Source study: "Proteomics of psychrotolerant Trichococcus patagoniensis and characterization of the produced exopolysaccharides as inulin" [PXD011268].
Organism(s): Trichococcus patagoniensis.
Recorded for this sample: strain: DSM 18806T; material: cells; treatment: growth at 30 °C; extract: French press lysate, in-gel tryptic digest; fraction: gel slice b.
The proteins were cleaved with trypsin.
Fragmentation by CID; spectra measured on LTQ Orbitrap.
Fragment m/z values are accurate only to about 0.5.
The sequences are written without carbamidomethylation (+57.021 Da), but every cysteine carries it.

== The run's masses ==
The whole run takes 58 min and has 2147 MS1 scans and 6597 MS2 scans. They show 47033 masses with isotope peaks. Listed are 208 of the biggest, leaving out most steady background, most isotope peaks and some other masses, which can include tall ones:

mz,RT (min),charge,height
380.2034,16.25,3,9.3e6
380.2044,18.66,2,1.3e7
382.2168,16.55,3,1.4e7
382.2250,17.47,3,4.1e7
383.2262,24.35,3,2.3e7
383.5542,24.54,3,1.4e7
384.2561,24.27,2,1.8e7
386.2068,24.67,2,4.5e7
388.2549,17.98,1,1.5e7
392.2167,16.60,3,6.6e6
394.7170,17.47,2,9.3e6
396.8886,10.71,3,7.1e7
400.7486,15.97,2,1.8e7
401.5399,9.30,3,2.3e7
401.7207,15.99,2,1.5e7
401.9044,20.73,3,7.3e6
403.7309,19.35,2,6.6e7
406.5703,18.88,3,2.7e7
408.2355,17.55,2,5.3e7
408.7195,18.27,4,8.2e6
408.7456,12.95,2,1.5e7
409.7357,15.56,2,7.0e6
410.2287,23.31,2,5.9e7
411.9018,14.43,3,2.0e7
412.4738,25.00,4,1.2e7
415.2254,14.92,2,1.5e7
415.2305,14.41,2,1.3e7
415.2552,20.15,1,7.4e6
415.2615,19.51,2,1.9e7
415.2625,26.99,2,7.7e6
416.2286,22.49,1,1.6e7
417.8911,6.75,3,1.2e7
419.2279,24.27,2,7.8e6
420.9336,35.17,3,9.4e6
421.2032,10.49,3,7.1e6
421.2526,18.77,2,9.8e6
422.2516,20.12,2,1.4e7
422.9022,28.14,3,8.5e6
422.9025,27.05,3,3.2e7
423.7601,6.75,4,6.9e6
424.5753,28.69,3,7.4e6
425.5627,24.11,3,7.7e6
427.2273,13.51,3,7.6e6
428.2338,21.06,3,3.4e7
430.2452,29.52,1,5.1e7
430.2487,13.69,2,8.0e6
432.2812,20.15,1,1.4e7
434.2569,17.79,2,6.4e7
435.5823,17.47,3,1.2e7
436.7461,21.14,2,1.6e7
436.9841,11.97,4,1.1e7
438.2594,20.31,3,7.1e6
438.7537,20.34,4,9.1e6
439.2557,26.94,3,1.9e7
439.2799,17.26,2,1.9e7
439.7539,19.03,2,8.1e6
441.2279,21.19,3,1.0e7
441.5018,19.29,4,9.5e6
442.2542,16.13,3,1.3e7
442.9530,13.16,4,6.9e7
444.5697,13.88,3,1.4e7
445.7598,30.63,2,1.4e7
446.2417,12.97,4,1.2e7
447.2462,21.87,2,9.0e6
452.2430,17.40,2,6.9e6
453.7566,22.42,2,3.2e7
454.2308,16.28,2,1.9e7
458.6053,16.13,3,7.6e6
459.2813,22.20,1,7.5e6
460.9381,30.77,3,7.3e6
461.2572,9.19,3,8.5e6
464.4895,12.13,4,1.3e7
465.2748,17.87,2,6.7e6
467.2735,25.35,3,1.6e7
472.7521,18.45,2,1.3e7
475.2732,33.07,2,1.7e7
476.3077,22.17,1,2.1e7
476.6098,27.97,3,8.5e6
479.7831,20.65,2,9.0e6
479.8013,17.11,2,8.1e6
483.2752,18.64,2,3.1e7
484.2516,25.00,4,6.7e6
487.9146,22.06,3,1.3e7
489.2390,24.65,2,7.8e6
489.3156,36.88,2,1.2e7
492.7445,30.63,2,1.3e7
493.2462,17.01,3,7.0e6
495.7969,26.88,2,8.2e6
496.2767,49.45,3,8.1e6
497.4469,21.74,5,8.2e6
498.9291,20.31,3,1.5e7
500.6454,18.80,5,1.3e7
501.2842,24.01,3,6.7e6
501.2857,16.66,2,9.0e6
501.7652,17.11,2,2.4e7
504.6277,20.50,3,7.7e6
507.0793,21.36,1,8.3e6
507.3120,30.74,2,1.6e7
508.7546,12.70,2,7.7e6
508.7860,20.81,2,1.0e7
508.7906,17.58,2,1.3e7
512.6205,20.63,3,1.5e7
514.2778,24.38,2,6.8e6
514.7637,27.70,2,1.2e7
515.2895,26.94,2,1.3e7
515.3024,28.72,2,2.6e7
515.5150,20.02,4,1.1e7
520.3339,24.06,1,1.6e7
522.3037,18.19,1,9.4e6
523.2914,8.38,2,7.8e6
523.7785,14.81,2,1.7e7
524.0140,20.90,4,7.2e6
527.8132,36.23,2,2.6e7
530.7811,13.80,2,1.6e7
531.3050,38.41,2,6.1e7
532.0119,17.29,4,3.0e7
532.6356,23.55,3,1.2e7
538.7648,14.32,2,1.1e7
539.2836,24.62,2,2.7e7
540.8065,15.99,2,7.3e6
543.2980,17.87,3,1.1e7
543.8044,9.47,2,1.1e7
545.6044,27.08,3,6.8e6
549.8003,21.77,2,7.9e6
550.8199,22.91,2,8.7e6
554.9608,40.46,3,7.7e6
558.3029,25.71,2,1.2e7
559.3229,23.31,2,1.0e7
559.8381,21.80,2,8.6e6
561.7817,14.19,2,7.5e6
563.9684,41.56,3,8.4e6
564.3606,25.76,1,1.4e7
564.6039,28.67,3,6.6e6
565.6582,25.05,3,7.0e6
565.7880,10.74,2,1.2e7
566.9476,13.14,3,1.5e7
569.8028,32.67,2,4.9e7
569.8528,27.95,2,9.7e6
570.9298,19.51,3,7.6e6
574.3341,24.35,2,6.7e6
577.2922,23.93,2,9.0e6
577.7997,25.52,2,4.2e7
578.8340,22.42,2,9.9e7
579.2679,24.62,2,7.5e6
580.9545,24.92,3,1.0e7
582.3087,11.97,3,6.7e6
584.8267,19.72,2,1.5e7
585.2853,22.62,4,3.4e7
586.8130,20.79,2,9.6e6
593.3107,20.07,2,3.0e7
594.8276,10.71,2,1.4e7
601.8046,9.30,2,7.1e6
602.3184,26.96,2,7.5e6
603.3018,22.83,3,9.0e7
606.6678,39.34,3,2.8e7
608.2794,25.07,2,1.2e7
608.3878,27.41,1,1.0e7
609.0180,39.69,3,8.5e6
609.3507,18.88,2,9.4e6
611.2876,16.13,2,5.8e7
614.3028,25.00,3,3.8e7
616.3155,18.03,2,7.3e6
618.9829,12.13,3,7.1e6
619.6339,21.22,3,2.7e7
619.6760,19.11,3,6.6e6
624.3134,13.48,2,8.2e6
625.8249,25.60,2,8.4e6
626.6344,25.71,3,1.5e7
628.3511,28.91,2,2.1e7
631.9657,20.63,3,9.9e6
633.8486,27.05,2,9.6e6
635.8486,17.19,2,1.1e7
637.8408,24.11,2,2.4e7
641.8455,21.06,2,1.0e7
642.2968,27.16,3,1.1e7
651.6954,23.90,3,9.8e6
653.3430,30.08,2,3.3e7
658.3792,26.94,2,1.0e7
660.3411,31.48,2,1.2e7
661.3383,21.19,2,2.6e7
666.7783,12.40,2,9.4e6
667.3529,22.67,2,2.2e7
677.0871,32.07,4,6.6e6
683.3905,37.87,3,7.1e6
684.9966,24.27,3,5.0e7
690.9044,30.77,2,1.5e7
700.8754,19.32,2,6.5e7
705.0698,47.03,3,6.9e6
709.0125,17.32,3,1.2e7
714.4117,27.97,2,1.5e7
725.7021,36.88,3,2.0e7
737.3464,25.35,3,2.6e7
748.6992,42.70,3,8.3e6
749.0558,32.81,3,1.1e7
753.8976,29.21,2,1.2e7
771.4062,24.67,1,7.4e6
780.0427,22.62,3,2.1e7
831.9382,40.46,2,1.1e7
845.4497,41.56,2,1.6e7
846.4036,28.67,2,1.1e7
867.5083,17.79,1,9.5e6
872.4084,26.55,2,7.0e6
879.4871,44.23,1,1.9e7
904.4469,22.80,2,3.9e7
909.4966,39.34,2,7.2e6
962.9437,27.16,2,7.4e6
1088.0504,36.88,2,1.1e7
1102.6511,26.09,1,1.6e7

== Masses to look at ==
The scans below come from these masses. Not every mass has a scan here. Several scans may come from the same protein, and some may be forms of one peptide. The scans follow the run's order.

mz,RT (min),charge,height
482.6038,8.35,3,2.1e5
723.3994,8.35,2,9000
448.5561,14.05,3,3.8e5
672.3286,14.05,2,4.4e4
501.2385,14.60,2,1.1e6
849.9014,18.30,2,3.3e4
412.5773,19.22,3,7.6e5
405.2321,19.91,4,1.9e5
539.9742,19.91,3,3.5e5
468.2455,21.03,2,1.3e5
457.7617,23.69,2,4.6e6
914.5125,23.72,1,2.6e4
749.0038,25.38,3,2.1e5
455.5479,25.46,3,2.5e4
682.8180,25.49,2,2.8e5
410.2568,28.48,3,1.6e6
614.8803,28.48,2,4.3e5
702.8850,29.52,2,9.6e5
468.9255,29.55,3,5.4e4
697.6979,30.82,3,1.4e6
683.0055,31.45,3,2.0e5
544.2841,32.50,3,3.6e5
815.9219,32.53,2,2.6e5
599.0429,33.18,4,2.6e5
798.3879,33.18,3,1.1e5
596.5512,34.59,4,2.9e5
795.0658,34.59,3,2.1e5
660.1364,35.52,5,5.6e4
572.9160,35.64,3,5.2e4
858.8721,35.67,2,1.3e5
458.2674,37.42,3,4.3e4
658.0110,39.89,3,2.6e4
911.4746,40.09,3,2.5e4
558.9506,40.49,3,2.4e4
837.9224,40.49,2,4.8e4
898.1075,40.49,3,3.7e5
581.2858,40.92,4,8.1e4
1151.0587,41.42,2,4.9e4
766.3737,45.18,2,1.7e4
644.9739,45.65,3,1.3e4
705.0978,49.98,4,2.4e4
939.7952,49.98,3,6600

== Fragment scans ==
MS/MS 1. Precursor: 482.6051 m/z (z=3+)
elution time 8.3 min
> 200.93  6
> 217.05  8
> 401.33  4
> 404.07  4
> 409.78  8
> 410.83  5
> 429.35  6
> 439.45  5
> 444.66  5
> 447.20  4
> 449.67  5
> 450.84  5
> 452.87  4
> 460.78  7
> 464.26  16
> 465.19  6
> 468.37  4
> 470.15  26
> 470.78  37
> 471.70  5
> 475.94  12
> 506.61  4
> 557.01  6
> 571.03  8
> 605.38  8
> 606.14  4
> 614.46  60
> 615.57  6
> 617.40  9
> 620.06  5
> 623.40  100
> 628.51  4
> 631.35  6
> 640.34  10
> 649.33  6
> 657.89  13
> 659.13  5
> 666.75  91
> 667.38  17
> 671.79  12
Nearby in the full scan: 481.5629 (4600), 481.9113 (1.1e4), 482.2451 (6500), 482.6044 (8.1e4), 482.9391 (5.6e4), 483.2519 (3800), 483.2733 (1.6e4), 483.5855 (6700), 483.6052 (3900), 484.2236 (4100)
Matches:
1. ISSNAEKVSTPGKK 0.90
Protein: Nicotinate phosphoribosyltransferase (C8U37_106171, A0A2T5IMK1)
Fragment matches:
* 429.35 = y4
* 571.03 = y11-H2O^2+
* 614.46 = y12-H2O^2+
* 617.40 = y6
* 623.40 = y12^2+
* 657.89 = y13-H2O^2+
* 666.75 = y13^2+

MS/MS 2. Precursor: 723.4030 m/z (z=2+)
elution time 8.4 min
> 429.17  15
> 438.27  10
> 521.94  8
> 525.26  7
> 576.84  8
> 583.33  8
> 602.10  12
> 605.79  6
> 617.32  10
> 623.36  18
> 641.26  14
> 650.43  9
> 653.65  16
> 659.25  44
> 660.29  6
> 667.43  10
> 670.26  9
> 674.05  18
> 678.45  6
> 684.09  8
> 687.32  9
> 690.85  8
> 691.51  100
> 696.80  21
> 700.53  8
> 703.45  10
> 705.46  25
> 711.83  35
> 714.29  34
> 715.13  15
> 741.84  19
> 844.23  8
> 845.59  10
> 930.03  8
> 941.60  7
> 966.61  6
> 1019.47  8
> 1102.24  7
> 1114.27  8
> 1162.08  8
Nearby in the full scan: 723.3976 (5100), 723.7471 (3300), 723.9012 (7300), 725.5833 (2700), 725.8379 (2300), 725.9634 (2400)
Same neutral mass as scan 1, in a different charge state and at about the same time. The peaks in common include that scan's y4, y6 and y12^2+.
Matches:
1. ISSNAEKVSTPGKK 0.90
Protein: Nicotinate phosphoribosyltransferase (C8U37_106171, A0A2T5IMK1)
Fragment matches:
* 429.17 = y4
* 602.10 = b6
* 617.32 = y6
* 623.36 = y12^2+
* 650.43 = b13^2+
* 714.29 = prec-H2O^2+
* 1114.27 = b11

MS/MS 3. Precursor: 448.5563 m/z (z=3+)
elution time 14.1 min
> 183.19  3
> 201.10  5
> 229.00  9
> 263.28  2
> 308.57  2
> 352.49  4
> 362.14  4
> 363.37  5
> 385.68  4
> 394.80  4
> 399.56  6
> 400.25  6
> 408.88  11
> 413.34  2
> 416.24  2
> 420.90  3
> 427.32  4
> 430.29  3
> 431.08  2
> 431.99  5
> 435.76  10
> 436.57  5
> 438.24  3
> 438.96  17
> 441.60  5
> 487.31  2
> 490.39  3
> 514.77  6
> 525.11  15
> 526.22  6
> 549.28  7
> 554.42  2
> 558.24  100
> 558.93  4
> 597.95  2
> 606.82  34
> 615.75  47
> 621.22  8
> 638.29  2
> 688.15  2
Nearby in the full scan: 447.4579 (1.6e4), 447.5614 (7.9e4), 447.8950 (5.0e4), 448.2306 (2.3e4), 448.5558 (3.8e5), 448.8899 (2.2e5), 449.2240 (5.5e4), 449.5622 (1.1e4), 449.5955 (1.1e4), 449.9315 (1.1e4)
Matches:
1. LDSGDM[Oxidation]AYISKK 0.90
Protein: Nicotinate phosphoribosyltransferase (C8U37_106171, A0A2T5IMK1)
Fragment matches:
* 201.10 = a2
* 229.00 = b2
* 362.14 = y3
* 514.77 = y9^2+
* 558.24 = y10^2+
* 606.82 = y11-H2O^2+
* 615.75 = y11^2+
* 638.29 = y5

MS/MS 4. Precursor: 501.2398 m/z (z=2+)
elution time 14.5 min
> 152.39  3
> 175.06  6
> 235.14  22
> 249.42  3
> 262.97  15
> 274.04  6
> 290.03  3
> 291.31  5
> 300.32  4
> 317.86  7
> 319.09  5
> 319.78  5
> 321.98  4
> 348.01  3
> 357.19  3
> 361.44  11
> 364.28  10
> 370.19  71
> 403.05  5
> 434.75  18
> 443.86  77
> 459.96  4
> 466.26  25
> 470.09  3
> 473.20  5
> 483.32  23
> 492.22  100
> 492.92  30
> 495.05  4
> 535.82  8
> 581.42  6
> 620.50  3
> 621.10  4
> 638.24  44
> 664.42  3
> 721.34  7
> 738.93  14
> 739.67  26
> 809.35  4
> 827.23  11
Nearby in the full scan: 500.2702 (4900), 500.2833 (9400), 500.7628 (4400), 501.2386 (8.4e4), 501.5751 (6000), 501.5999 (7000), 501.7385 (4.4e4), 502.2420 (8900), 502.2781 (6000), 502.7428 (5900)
Matches:
1. DFTGDKYR 0.99
Protein: Lactaldehyde reductase (C8U37_110110, A0A2T5IK45)
Fragment matches:
* 175.06 = y1
* 235.14 = a2
* 262.97 = b2
* 291.31 = y4^2+
* 319.78 = y5^2+
* 364.28 = b3
* 370.19 = y6^2+
* 403.05 = b4-H2O
* 434.75 = y7-H2O^2+
* 443.86 = y7^2+
* 466.26 = y3
* 492.22 = prec-H2O^2+
* 581.42 = y4
* 638.24 = y5
* 664.42 = b6
* 721.34 = y6-H2O
* 809.35 = b7-H2O
* 827.23 = b7

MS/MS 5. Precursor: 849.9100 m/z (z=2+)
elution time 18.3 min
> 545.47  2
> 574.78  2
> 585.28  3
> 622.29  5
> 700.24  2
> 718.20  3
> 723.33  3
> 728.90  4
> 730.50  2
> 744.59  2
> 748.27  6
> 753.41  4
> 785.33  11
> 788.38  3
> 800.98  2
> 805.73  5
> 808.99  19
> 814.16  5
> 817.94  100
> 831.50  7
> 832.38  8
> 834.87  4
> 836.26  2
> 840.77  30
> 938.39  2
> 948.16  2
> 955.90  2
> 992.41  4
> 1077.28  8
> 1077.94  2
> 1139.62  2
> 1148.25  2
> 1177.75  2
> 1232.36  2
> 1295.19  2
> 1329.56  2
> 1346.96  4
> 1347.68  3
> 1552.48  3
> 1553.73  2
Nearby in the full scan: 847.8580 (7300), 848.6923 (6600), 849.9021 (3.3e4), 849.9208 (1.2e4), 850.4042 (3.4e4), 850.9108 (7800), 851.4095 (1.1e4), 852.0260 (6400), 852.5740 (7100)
Matches:
1. EIGRYEVTEAM[Oxidation]QEK 0.99
Protein: Threonine synthase (C8U37_11926, A0A2T5IDU3)
Fragment matches:
* 728.90 = y12^2+
* 748.27 = b6
* 785.33 = y13^2+
* 840.77 = prec-H2O^2+
* 948.16 = b8
* 1077.28 = b9
* 1148.25 = b10

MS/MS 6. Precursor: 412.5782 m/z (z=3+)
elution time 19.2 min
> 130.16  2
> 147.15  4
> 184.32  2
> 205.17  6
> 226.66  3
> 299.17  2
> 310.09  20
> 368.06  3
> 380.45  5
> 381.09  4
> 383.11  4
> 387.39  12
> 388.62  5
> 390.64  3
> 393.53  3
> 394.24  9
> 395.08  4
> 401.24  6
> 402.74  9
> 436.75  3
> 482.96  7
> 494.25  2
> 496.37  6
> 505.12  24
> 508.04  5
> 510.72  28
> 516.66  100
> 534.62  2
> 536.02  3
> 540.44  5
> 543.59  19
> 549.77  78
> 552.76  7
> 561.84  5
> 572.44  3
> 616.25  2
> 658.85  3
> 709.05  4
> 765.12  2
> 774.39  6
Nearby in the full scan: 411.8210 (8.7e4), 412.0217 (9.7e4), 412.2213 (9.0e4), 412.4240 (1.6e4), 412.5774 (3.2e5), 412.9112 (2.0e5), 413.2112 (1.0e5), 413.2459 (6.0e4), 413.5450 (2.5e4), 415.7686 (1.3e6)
Matches: no confident match

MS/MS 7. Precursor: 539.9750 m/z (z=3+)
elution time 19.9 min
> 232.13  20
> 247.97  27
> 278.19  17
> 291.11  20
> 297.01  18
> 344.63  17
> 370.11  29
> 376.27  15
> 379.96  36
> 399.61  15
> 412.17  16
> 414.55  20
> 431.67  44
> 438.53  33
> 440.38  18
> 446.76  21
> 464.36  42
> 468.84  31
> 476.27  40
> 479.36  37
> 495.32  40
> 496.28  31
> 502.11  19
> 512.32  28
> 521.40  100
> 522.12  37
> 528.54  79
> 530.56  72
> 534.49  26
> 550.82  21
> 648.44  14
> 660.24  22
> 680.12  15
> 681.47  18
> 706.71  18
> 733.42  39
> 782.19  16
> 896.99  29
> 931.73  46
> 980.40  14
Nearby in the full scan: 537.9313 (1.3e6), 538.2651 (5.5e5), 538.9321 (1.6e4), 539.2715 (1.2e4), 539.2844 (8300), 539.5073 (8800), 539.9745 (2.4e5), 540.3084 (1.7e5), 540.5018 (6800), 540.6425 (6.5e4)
Matches:
1. KQIKEEATLLESTK 0.99
Protein: Nicotinate phosphoribosyltransferase (C8U37_106171, A0A2T5IMK1)
Fragment matches:
* 247.97 = y2
* 370.11 = b3
* 414.55 = b7^2+
* 431.67 = y8^2+
* 464.36 = y4 or b8^2+
* 512.32 = b9-H2O^2+
* 521.40 = b9^2+
* 681.47 = y12^2+

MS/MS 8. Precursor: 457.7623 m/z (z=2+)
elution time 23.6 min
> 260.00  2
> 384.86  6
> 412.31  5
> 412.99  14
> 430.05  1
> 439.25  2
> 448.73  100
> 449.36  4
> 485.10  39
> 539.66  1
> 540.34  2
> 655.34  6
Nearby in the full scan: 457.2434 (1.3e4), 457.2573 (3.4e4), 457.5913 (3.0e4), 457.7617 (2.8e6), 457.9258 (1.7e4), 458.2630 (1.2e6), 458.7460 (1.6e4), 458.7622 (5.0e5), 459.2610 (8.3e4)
Matches:
1. QMGLPIQK 0.90
Protein: Threonine synthase (C8U37_11926, A0A2T5IDU3)
Fragment matches:
* 260.00 = b2
* 412.31 = b4-H2O
* 412.99 = b4-NH3
* 430.05 = b4
* 448.73 = prec-H2O^2+
* 485.10 = y4
* 655.34 = y6

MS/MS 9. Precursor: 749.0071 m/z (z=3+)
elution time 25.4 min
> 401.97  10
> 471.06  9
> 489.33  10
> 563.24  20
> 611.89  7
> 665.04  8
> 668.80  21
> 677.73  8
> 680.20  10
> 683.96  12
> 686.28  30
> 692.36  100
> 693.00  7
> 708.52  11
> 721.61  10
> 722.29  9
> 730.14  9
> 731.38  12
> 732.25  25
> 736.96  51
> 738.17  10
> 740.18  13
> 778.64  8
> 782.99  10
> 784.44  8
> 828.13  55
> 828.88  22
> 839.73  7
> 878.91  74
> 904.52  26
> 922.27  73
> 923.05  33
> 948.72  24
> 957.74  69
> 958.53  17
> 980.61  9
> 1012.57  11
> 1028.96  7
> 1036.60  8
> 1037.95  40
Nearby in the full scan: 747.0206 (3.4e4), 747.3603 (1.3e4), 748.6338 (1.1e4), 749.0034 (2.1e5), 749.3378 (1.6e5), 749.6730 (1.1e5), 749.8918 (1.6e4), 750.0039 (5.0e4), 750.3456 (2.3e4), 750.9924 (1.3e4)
Matches:
1. GLCASTGM[Oxidation]DAM[Oxidation]THAIEGYVTK 0.90
Protein: Lactaldehyde reductase (C8U37_110110, A0A2T5IK45)
Fragment matches:
* 489.33 = b5
* 668.80 = y12^2+
* 692.36 = y19^3+
* 730.14 = y20^3+
* 828.13 = y15^2+
* 839.73 = b16^2+
* 878.91 = y16^2+
* 922.27 = y17^2+
* 957.74 = y18^2+
* 1028.96 = y19-H2O^2+
* 1037.95 = y19^2+

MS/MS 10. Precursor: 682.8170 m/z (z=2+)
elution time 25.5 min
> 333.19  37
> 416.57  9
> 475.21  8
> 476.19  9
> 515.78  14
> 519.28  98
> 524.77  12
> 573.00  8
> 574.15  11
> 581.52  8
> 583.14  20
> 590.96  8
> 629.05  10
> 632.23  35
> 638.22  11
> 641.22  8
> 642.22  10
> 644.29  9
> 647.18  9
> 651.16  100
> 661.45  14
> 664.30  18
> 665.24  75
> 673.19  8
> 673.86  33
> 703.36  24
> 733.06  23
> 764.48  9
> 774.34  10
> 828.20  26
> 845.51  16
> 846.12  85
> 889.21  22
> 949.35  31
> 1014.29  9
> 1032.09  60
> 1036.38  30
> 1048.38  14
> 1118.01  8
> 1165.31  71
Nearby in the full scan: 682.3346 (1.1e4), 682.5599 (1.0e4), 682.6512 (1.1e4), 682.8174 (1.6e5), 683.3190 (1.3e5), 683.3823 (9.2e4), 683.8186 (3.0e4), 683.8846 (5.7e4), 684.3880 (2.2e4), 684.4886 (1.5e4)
Matches:
1. AQEM[Oxidation]DAAIWGTR 0.99
Protein: Nicotinate phosphoribosyltransferase (C8U37_106171, A0A2T5IMK1)
Fragment matches:
* 333.19 = y3
* 476.19 = b4
* 519.28 = y4
* 573.00 = b5-H2O
* 574.15 = b5-NH3 or y10-H2O^2+
* 583.14 = y10^2+
* 590.96 = b5
* 632.23 = y5
* 638.22 = y11-H2O^2+
* 647.18 = y11^2+
* 673.86 = prec-H2O^2+
* 703.36 = y6
* 733.06 = b7
* 774.34 = y7
* 828.20 = b8-H2O
* 846.12 = b8
* 889.21 = y8
* 1014.29 = b9-H2O
* 1032.09 = b9
* 1036.38 = y9
* 1165.31 = y10

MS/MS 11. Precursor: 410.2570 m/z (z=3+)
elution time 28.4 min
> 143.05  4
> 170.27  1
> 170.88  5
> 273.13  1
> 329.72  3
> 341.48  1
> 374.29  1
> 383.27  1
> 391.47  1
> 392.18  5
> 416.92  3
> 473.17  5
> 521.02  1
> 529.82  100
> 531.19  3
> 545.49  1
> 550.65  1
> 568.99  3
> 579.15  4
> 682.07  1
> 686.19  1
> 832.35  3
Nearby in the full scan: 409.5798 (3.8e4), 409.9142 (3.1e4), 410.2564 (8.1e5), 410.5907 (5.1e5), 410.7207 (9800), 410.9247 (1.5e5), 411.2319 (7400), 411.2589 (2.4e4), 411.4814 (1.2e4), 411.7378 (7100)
Matches:
1. AVLITDKDLIK 0.90
Protein: Lactaldehyde reductase (C8U37_110110, A0A2T5IK45)
Fragment matches:
* 143.05 = a2
* 170.88 = b2
* 416.92 = y7^2+
* 473.17 = y8^2+
* 529.82 = y9^2+
* 832.35 = y7

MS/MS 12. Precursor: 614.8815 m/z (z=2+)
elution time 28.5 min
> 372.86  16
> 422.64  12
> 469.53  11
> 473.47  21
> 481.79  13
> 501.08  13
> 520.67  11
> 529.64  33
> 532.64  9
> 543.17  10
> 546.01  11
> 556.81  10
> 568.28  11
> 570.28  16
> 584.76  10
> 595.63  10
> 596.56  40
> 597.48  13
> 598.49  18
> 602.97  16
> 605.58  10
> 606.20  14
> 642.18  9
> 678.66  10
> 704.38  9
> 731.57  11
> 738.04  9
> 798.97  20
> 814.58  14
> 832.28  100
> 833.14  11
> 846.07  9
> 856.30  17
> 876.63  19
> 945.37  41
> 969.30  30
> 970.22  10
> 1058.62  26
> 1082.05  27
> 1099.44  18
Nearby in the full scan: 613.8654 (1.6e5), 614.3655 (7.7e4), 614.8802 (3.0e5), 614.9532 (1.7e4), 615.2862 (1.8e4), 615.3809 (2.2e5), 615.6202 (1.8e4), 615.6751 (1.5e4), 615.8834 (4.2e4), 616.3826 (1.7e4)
Matches:
1. AVLITDKDLIK 0.99
Protein: Lactaldehyde reductase (C8U37_110110, A0A2T5IK45)
Fragment matches:
* 529.64 = y9^2+
* 605.58 = prec-H2O^2+
* 832.28 = y7
* 833.14 = y7 13C
* 856.30 = b8
* 945.37 = y8
* 969.30 = b9
* 970.22 = b9 13C
* 1058.62 = y9

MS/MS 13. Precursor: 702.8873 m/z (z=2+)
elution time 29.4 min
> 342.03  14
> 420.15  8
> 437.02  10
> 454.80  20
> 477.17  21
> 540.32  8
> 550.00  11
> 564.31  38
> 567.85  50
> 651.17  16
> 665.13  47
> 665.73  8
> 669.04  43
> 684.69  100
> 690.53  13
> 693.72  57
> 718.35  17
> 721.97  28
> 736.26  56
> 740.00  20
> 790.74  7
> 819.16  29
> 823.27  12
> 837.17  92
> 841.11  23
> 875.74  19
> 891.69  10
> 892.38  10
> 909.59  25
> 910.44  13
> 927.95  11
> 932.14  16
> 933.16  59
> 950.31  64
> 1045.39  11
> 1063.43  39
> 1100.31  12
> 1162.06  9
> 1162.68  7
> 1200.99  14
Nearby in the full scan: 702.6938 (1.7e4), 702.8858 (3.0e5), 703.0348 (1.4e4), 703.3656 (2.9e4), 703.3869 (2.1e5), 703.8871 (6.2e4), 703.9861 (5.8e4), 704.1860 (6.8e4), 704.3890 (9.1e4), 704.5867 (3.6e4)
Matches:
1. EIVILTATSGDTGK 0.99
Protein: Threonine synthase (C8U37_11926, A0A2T5IDU3)
Fragment matches:
* 342.03 = b3
* 420.15 = y4
* 437.02 = b4-H2O
* 477.17 = y5
* 540.32 = a5
* 550.00 = b5-H2O
* 564.31 = y6
* 651.17 = b6-H2O
* 665.13 = y7
* 669.04 = b6
* 693.72 = prec-H2O^2+
* 736.26 = y8
* 819.16 = y9-H2O
* 823.27 = b8-H2O
* 837.17 = y9
* 841.11 = b8
* 950.31 = y10
* 1045.39 = y11-H2O
* 1063.43 = y11
* 1100.31 = b11
* 1162.68 = y12

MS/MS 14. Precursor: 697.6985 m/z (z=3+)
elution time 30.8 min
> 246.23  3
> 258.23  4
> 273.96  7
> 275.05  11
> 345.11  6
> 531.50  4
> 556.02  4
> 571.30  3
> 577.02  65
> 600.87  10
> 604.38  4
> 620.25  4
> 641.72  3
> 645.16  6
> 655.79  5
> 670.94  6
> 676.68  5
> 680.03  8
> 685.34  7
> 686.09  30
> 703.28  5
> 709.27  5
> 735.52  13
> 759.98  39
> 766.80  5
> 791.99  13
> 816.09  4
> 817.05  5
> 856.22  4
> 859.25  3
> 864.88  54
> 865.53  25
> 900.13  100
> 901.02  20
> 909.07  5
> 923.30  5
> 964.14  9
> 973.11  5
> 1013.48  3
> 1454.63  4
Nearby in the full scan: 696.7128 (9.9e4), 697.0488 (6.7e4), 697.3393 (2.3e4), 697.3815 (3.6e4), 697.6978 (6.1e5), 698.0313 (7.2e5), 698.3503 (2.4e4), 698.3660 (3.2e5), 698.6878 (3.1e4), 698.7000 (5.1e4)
Matches:
1. QYAPITENLRSDVLTDQK 0.99
Protein: Dihydroorotase (pyrC, A0A2T5IL28)
Fragment matches:
* 246.23 = y4^2+
* 258.23 = y2-NH3
* 275.05 = y2 or b2-NH3
* 345.11 = b3-H2O
* 531.50 = y9^2+
* 577.02 = y15^3+
* 600.87 = y16^3+
* 604.38 = y5
* 645.16 = y11^2+
* 685.34 = y6-H2O
* 686.09 = b12-H2O^2+
* 703.28 = y6
* 709.27 = y12^2+
* 735.52 = b13-H2O^2+
* 759.98 = y13^2+
* 791.99 = b14-H2O^2+
* 864.88 = y15^2+
* 900.13 = b16-H2O^2+ or y16^2+
* 909.07 = b16^2+
* 964.14 = b17-H2O^2+
* 1013.48 = b9-NH3

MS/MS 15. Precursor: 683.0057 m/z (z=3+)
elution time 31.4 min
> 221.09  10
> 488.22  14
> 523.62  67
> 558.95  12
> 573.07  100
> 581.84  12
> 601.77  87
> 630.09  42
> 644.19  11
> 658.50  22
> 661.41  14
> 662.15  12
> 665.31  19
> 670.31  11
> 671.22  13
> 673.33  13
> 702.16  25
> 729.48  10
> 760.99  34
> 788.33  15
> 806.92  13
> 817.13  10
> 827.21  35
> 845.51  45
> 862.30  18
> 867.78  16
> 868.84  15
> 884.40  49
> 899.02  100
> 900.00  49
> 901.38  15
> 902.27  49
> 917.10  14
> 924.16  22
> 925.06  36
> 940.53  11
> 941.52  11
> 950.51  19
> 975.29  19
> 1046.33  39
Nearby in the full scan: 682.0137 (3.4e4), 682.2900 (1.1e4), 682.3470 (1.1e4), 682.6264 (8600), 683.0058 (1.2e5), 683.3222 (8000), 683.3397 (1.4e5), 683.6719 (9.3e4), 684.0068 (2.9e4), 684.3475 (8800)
Matches:
1. RMDADCIIAVGGGSPIDTAK 0.99
Protein: Lactaldehyde reductase (C8U37_110110, A0A2T5IK45)
Fragment matches:
* 488.22 = b8^2+
* 523.62 = b9^2+
* 573.07 = b10^2+
* 601.77 = b11^2+
* 630.09 = b12^2+
* 644.19 = y6
* 702.16 = b14^2+
* 788.33 = y8
* 845.51 = y9
* 862.30 = b7
* 902.27 = y10
* 975.29 = b8
* 1046.33 = b9

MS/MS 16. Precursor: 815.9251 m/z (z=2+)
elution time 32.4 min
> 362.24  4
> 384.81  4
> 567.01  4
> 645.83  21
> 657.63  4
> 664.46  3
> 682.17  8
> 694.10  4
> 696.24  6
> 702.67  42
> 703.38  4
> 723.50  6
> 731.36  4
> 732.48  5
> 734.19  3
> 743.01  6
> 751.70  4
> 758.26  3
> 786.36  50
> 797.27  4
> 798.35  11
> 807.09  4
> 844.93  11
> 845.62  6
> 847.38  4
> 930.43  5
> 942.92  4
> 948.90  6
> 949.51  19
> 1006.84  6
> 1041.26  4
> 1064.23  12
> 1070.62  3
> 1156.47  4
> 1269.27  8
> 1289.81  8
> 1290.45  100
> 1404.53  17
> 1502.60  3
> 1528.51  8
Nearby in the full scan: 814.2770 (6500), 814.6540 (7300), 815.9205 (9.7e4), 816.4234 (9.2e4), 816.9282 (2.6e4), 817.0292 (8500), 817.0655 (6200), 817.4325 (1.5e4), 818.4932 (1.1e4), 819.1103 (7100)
Matches:
1. ILNPEDYPVDLSQK 0.99
Protein: Nicotinate phosphoribosyltransferase (C8U37_106171, A0A2T5IMK1)
Fragment matches:
* 362.24 = y3
* 567.01 = b5
* 645.83 = y11^2+
* 682.17 = b6
* 702.67 = y12^2+
* 786.36 = y7
* 844.93 = b7
* 949.51 = y8
* 1041.26 = b9
* 1064.23 = y9
* 1156.47 = b10
* 1290.45 = y11
* 1404.53 = y12

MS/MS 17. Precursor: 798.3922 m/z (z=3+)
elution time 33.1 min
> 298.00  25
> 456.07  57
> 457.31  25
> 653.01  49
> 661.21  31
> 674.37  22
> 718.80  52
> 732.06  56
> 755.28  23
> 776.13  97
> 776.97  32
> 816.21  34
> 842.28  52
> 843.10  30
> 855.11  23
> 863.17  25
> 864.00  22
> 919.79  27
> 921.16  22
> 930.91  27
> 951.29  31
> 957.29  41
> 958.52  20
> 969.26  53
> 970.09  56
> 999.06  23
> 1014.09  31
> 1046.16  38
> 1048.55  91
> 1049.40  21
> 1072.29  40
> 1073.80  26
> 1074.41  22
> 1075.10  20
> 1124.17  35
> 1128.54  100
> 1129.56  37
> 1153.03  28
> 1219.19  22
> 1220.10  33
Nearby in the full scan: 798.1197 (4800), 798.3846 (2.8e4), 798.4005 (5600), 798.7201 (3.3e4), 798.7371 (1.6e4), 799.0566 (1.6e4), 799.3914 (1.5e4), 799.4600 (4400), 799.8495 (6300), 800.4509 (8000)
Matches:
1. HCVNAAYDDKFDDSSIVPLVK 0.99
Protein: Threonine synthase (C8U37_11926, A0A2T5IDU3)
Fragment matches:
* 298.00 = b2
* 456.07 = y4
* 653.01 = b6
* 661.21 = b11^2+
* 674.37 = y12^2+
* 718.80 = b12^2+
* 732.06 = y13^2+
* 755.28 = y7
* 776.13 = b13^2+
* 816.21 = b7
* 842.28 = y8
* 843.10 = y8 13C
* 863.17 = b15^2+
* 919.79 = b16^2+
* 957.29 = y9
* 969.26 = b17^2+
* 999.06 = y18^2+
* 1046.16 = b9
* 1048.55 = y19^2+
* 1072.29 = y10
* 1074.41 = b19^2+
* 1124.17 = b20^2+
* 1128.54 = y20^2+

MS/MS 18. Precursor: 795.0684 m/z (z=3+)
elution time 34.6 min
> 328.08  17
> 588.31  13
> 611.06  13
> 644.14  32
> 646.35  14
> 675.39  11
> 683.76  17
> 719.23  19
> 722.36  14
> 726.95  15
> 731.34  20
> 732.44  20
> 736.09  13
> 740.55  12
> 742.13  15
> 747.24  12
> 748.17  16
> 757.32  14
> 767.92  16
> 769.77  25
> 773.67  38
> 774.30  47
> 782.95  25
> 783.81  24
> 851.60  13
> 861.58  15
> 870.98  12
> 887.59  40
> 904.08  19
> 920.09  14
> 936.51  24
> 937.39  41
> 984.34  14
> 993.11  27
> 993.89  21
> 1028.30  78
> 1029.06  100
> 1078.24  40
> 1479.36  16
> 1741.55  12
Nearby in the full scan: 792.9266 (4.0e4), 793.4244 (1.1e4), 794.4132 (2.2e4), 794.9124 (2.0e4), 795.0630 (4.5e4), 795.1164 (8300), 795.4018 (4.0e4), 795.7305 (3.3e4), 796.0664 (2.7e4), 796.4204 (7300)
Matches:
1. NNVALVAHTEDDSLLFGGVM[Oxidation]HK 0.99
Protein: Dihydroorotase (pyrC, A0A2T5IL28)
Fragment matches:
* 328.08 = b3
* 611.06 = b6
* 644.14 = y6
* 683.76 = b13^2+
* 719.23 = y20^3+
* 731.34 = b14-H2O^2+
* 773.67 = y14-H2O^2+
* 782.95 = y14^2+
* 851.60 = y15^2+
* 861.58 = b16-H2O^2+ or b16-NH3^2+
* 904.08 = y8
* 920.09 = b9
* 936.51 = y17^2+
* 984.34 = y18-NH3^2+ or y18-H2O^2+
* 993.11 = y18^2+
* 1028.30 = y19^2+
* 1078.24 = y20^2+
* 1479.36 = b14

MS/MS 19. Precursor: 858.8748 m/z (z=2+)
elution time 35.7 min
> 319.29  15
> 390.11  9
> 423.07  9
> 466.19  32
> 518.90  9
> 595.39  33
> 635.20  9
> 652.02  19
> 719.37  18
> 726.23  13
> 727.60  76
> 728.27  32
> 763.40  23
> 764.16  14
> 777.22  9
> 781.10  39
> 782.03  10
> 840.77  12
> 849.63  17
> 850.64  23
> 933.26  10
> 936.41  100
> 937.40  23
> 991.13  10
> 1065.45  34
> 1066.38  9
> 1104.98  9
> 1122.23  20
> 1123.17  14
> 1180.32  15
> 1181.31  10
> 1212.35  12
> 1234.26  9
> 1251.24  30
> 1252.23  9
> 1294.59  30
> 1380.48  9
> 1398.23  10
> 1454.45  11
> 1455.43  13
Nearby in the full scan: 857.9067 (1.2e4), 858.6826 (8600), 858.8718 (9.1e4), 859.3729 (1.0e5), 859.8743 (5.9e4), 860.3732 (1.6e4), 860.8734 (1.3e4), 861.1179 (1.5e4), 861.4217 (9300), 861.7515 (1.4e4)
Matches:
1. YVCNDEPLMEFGSR 0.99
Protein: Nicotinate phosphoribosyltransferase (C8U37_106171, A0A2T5IMK1)
Fragment matches:
* 319.29 = y3
* 423.07 = b3
* 466.19 = y4
* 518.90 = b4-H2O
* 595.39 = y5
* 635.20 = b5-NH3
* 652.02 = b5
* 726.23 = y6
* 727.60 = y12^2+
* 777.22 = y13^2+
* 781.10 = b6
* 782.03 = b6 13C
* 849.63 = prec-H2O^2+
* 936.41 = y8
* 937.40 = y8 13C
* 991.13 = b8
* 1065.45 = y9
* 1066.38 = y9 13C
* 1122.23 = b9
* 1123.17 = b9 13C
* 1180.32 = y10
* 1181.31 = y10 13C
* 1234.26 = b10-NH3
* 1251.24 = b10
* 1252.23 = b10 13C
* 1294.59 = y11
* 1380.48 = b11-H2O
* 1398.23 = b11
* 1454.45 = y12
* 1455.43 = b12

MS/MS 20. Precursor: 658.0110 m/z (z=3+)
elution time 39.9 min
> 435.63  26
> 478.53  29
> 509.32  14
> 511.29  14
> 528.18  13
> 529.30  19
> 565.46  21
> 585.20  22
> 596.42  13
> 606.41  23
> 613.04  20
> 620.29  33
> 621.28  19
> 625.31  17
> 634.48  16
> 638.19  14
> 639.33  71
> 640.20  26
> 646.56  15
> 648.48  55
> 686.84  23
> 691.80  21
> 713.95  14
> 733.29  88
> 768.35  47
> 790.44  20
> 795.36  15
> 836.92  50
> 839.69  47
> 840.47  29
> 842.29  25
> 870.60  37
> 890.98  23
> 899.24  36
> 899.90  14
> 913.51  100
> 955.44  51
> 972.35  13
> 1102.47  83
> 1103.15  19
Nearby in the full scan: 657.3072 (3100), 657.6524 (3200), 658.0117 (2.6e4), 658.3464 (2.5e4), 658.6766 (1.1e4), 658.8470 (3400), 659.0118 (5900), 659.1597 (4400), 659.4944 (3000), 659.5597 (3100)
Matches:
1. AGGNHYLELFHGPTIAFK 0.99
Protein: Threonine synthase (C8U37_11926, A0A2T5IDU3)
Fragment matches:
* 478.53 = b9^2+ or y4
* 509.32 = y9^2+
* 596.42 = y15^3+
* 620.29 = b11^2+
* 634.48 = y17^3+
* 686.84 = y12^2+
* 733.29 = y7
* 768.35 = y13^2+
* 795.36 = b15-H2O^2+
* 836.92 = y14^2+
* 839.69 = b16^2+
* 842.29 = b8
* 870.60 = y8
* 913.51 = b17^2+
* 955.44 = b9
* 1102.47 = b10

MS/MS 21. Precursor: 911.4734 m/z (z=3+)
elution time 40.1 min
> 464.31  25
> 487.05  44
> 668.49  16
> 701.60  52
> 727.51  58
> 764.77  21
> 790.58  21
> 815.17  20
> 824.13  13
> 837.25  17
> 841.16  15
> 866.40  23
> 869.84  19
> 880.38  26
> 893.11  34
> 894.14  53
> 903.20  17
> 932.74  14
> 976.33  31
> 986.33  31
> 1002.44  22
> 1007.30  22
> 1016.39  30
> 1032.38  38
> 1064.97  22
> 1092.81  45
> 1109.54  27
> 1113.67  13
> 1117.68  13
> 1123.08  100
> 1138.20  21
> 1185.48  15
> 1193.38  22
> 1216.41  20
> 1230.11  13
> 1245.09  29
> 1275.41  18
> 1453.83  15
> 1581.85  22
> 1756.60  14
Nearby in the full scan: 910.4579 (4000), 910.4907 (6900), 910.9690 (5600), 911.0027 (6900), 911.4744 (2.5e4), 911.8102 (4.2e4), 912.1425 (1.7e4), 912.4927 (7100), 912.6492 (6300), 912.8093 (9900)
Matches:
1. EIVILTATSGDTGKAALDGFADVPNTR 0.90
Protein: Threonine synthase (C8U37_11926, A0A2T5IDU3)
Fragment matches:
* 487.05 = y4
* 764.77 = b16^2+
* 841.16 = b8
* 869.84 = b18-H2O^2+
* 903.20 = y18^2+
* 976.33 = y9
* 1016.39 = b21^2+
* 1032.38 = y21^2+
* 1064.97 = b22-H2O^2+
* 1275.41 = y12
* 1756.60 = b18

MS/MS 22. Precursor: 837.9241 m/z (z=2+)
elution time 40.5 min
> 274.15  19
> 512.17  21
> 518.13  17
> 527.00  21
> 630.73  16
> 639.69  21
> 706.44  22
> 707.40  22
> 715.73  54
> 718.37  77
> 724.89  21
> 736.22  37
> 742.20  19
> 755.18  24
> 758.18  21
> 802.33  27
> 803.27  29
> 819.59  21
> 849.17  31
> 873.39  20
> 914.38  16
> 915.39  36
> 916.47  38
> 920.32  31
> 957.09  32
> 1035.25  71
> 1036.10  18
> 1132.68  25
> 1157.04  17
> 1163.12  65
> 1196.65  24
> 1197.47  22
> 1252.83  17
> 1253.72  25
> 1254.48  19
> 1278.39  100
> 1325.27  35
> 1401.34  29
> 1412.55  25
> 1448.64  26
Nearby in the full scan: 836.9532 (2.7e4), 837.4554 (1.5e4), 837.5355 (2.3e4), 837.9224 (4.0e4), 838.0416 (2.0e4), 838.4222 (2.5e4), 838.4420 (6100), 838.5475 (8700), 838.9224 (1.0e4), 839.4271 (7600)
Matches:
1. ILGIDGADAMSIEDVR 0.99
Protein: Lactaldehyde reductase (C8U37_110110, A0A2T5IK45)
Fragment matches:
* 274.15 = y2
* 512.17 = b5
* 518.13 = y4
* 639.69 = y12^2+
* 718.37 = y6
* 724.89 = y14^2+
* 755.18 = b8
* 849.17 = y7
* 920.32 = y8
* 957.09 = b10
* 1035.25 = y9
* 1036.10 = y9 13C
* 1163.12 = y11
* 1278.39 = y12
* 1401.34 = b14
* 1448.64 = y14

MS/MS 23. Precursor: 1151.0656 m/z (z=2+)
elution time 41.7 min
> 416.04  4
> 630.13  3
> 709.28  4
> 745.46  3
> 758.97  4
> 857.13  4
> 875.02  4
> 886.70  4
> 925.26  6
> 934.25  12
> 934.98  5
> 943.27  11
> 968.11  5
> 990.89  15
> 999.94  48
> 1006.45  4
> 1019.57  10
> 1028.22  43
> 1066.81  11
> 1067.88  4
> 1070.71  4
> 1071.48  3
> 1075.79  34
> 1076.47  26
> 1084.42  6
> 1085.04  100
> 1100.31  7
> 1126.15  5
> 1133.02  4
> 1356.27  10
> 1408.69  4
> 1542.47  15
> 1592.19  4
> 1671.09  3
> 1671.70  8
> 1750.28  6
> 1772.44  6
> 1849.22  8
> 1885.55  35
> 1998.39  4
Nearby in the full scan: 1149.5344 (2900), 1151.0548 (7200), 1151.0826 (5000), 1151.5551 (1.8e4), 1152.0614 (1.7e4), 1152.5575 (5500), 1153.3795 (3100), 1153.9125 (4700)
Matches:
1. HNTVVASDEM[Oxidation]QQSVETILGLN 0.99
Protein: Threonine synthase (C8U37_11926, A0A2T5IDU3)
Fragment matches:
* 416.04 = y4
* 630.13 = y6
* 709.28 = b7
* 758.97 = y7
* 886.70 = b16^2+
* 925.26 = a9
* 934.25 = b17-H2O^2+
* 943.27 = b17^2+
* 990.89 = b18-H2O^2+
* 999.94 = b18^2+
* 1019.57 = b19-H2O^2+ or b19-NH3^2+
* 1028.22 = b19^2+
* 1075.79 = b20-H2O^2+
* 1085.04 = b20^2+
* 1100.31 = b10
* 1356.27 = b12
* 1542.47 = b14
* 1671.70 = b15
* 1772.44 = b16
* 1885.55 = b17

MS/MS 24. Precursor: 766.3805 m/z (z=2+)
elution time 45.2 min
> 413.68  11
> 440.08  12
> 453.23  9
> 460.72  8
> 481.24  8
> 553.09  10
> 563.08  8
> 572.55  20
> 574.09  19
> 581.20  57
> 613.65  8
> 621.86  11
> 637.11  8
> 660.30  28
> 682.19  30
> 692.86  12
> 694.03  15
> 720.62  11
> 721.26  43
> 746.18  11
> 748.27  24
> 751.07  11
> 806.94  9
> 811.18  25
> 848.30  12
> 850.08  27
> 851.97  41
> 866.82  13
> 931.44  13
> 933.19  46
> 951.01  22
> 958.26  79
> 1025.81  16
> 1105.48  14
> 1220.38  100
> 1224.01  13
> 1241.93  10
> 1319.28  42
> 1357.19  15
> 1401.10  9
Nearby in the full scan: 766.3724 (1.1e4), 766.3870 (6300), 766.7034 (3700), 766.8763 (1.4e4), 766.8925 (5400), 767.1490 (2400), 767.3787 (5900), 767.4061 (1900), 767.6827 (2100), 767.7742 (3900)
Matches:
1. VLVDFFETGAYDR 0.99
Protein: Threonine synthase (C8U37_11926, A0A2T5IDU3)
Fragment matches:
* 453.23 = y3
* 553.09 = y9^2+
* 563.08 = y5-H2O
* 574.09 = b5
* 581.20 = y5
* 660.30 = y11^2+
* 682.19 = y6
* 721.26 = b6
* 811.18 = y7
* 850.08 = b7
* 933.19 = b8-H2O
* 958.26 = y8
* 1105.48 = y9
* 1220.38 = y10
* 1319.28 = y11

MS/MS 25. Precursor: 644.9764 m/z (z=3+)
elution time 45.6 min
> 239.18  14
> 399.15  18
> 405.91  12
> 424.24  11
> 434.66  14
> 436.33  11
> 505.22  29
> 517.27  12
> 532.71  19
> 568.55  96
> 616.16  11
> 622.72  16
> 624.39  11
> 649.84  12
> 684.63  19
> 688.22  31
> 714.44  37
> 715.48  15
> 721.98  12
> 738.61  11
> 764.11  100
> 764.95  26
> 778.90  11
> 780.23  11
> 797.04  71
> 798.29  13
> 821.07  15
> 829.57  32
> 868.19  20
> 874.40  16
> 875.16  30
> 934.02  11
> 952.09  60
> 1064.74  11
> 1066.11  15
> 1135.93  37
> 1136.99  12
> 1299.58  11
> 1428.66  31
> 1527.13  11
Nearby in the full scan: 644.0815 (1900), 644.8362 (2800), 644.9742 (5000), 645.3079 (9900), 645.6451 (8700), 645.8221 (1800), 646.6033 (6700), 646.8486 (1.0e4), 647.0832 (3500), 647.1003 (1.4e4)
Matches:
1. LADMTYQELAYEVMQK 0.99
Protein: Threonine synthase (C8U37_11926, A0A2T5IDU3)
Fragment matches:
* 399.15 = y6^2+
* 405.91 = y3
* 434.66 = y7^2+
* 505.22 = y4
* 568.55 = b10^2+
* 616.16 = y5-H2O
* 714.44 = b12^2+
* 764.11 = b13^2+
* 780.23 = y6-NH3
* 797.04 = y6
* 821.07 = b14-H2O^2+
* 829.57 = b14^2+
* 868.19 = y7
* 875.16 = y14^2+
* 952.09 = b8
* 1299.58 = b11
* 1428.66 = b12

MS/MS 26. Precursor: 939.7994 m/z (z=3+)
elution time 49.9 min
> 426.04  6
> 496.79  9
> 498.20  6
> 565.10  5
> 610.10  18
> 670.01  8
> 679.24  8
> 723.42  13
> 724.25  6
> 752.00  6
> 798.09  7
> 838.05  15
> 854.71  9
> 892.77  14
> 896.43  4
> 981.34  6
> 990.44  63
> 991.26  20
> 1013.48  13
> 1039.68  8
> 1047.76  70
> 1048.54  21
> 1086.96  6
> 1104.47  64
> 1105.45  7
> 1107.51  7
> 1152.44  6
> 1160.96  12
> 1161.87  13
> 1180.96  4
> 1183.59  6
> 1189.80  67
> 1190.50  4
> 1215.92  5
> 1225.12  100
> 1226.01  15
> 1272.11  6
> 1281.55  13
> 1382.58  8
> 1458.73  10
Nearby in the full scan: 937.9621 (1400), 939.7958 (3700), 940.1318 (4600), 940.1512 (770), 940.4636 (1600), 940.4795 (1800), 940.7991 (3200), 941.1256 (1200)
Matches:
1. AALIAGLLDGTIDCIATDHAPHGEEEK 0.90
Protein: Dihydroorotase (pyrC, A0A2T5IL28)
Fragment matches:
* 610.10 = b7
* 723.42 = b8
* 724.25 = b8 13C
* 854.71 = y15^2+ or y24^3+
* 892.77 = b18^2+
* 896.43 = y8
* 981.34 = y18-H2O^2+
* 990.44 = y18^2+
* 1047.76 = y19^2+
* 1104.47 = y20^2+
* 1160.96 = y21^2+
* 1189.80 = y22^2+
* 1215.92 = y23-H2O^2+
* 1225.12 = y23^2+
* 1281.55 = y24^2+

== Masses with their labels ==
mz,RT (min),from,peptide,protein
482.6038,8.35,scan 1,ISSNAEKVSTPGKK,Nicotinate phosphoribosyltransferase (A0A2T5IMK1)
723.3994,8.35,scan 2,ISSNAEKVSTPGKK,Nicotinate phosphoribosyltransferase (A0A2T5IMK1)
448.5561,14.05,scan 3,LDSGDM[Oxidation]AYISKK,Nicotinate phosphoribosyltransferase (A0A2T5IMK1)
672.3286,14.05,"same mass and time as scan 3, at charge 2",LDSGDM[Oxidation]AYISKK,Nicotinate phosphoribosyltransferase (A0A2T5IMK1)
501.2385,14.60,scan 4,DFTGDKYR,Lactaldehyde reductase (A0A2T5IK45)
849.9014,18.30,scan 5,EIGRYEVTEAM[Oxidation]QEK,Threonine synthase (A0A2T5IDU3)
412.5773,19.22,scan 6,unknown,-
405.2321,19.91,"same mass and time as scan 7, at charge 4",KQIKEEATLLESTK,Nicotinate phosphoribosyltransferase (A0A2T5IMK1)
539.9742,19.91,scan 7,KQIKEEATLLESTK,Nicotinate phosphoribosyltransferase (A0A2T5IMK1)
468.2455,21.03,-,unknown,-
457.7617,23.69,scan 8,QMGLPIQK,Threonine synthase (A0A2T5IDU3)
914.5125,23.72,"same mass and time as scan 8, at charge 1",QMGLPIQK,Threonine synthase (A0A2T5IDU3)
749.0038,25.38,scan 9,GLCASTGM[Oxidation]DAM[Oxidation]THAIEGYVTK,Lactaldehyde reductase (A0A2T5IK45)
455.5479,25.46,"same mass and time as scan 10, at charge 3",AQEM[Oxidation]DAAIWGTR,Nicotinate phosphoribosyltransferase (A0A2T5IMK1)
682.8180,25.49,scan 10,AQEM[Oxidation]DAAIWGTR,Nicotinate phosphoribosyltransferase (A0A2T5IMK1)
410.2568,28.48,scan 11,AVLITDKDLIK,Lactaldehyde reductase (A0A2T5IK45)
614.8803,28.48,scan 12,AVLITDKDLIK,Lactaldehyde reductase (A0A2T5IK45)
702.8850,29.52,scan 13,EIVILTATSGDTGK,Threonine synthase (A0A2T5IDU3)
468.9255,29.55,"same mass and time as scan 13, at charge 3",EIVILTATSGDTGK,Threonine synthase (A0A2T5IDU3)
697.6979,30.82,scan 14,QYAPITENLRSDVLTDQK,pyrC
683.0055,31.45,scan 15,RMDADCIIAVGGGSPIDTAK,Lactaldehyde reductase (A0A2T5IK45)
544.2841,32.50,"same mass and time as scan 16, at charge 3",ILNPEDYPVDLSQK,Nicotinate phosphoribosyltransferase (A0A2T5IMK1)
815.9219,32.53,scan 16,ILNPEDYPVDLSQK,Nicotinate phosphoribosyltransferase (A0A2T5IMK1)
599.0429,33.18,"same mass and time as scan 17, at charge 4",HCVNAAYDDKFDDSSIVPLVK,Threonine synthase (A0A2T5IDU3)
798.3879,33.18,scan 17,HCVNAAYDDKFDDSSIVPLVK,Threonine synthase (A0A2T5IDU3)
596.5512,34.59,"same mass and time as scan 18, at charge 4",NNVALVAHTEDDSLLFGGVM[Oxidation]HK,pyrC
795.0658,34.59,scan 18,NNVALVAHTEDDSLLFGGVM[Oxidation]HK,pyrC
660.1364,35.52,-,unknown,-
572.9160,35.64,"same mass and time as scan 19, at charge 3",YVCNDEPLMEFGSR,Nicotinate phosphoribosyltransferase (A0A2T5IMK1)
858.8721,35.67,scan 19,YVCNDEPLMEFGSR,Nicotinate phosphoribosyltransferase (A0A2T5IMK1)
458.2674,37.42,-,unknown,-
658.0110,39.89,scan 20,AGGNHYLELFHGPTIAFK,Threonine synthase (A0A2T5IDU3)
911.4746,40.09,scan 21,EIVILTATSGDTGKAALDGFADVPNTR,Threonine synthase (A0A2T5IDU3)
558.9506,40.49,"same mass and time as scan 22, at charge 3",ILGIDGADAMSIEDVR,Lactaldehyde reductase (A0A2T5IK45)
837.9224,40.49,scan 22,ILGIDGADAMSIEDVR,Lactaldehyde reductase (A0A2T5IK45)
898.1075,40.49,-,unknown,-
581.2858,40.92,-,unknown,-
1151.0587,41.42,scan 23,HNTVVASDEM[Oxidation]QQSVETILGLN,Threonine synthase (A0A2T5IDU3)
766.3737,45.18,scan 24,VLVDFFETGAYDR,Threonine synthase (A0A2T5IDU3)
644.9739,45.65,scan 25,LADMTYQELAYEVMQK,Threonine synthase (A0A2T5IDU3)
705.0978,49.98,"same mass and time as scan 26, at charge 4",AALIAGLLDGTIDCIATDHAPHGEEEK,pyrC
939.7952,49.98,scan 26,AALIAGLLDGTIDCIATDHAPHGEEEK,pyrC

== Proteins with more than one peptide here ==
- Scans 1, 2, 3, 7, 10, 16 and 19: 6 peptides of Nicotinate phosphoribosyltransferase (C8U37_106171, A0A2T5IMK1). These scans cover residues 150-163, 165-176, 263-274, 350-363, 454-467 and 481-494 of its 494 residues.
- Scans 4, 9, 11, 12, 15 and 22: 5 peptides of Lactaldehyde reductase (C8U37_110110, A0A2T5IK45). These scans cover residues 33-43, 85-104, 187-207, 293-300 and 305-320 of its 383 residues.
- Scans 5, 8, 13, 17, 20, 21, 23, 24 and 25: 9 peptides of Threonine synthase (C8U37_11926, A0A2T5IDU3). These scans cover residues 46-61, 73-111, 134-160, 279-286, 296-308, 352-365 and 475-495 of its 495 residues.
- Scans 14, 18 and 26: 3 peptides of Dihydroorotase (pyrC, A0A2T5IL28). These scans cover residues 123-140, 173-194 and 289-315 of its 425 residues.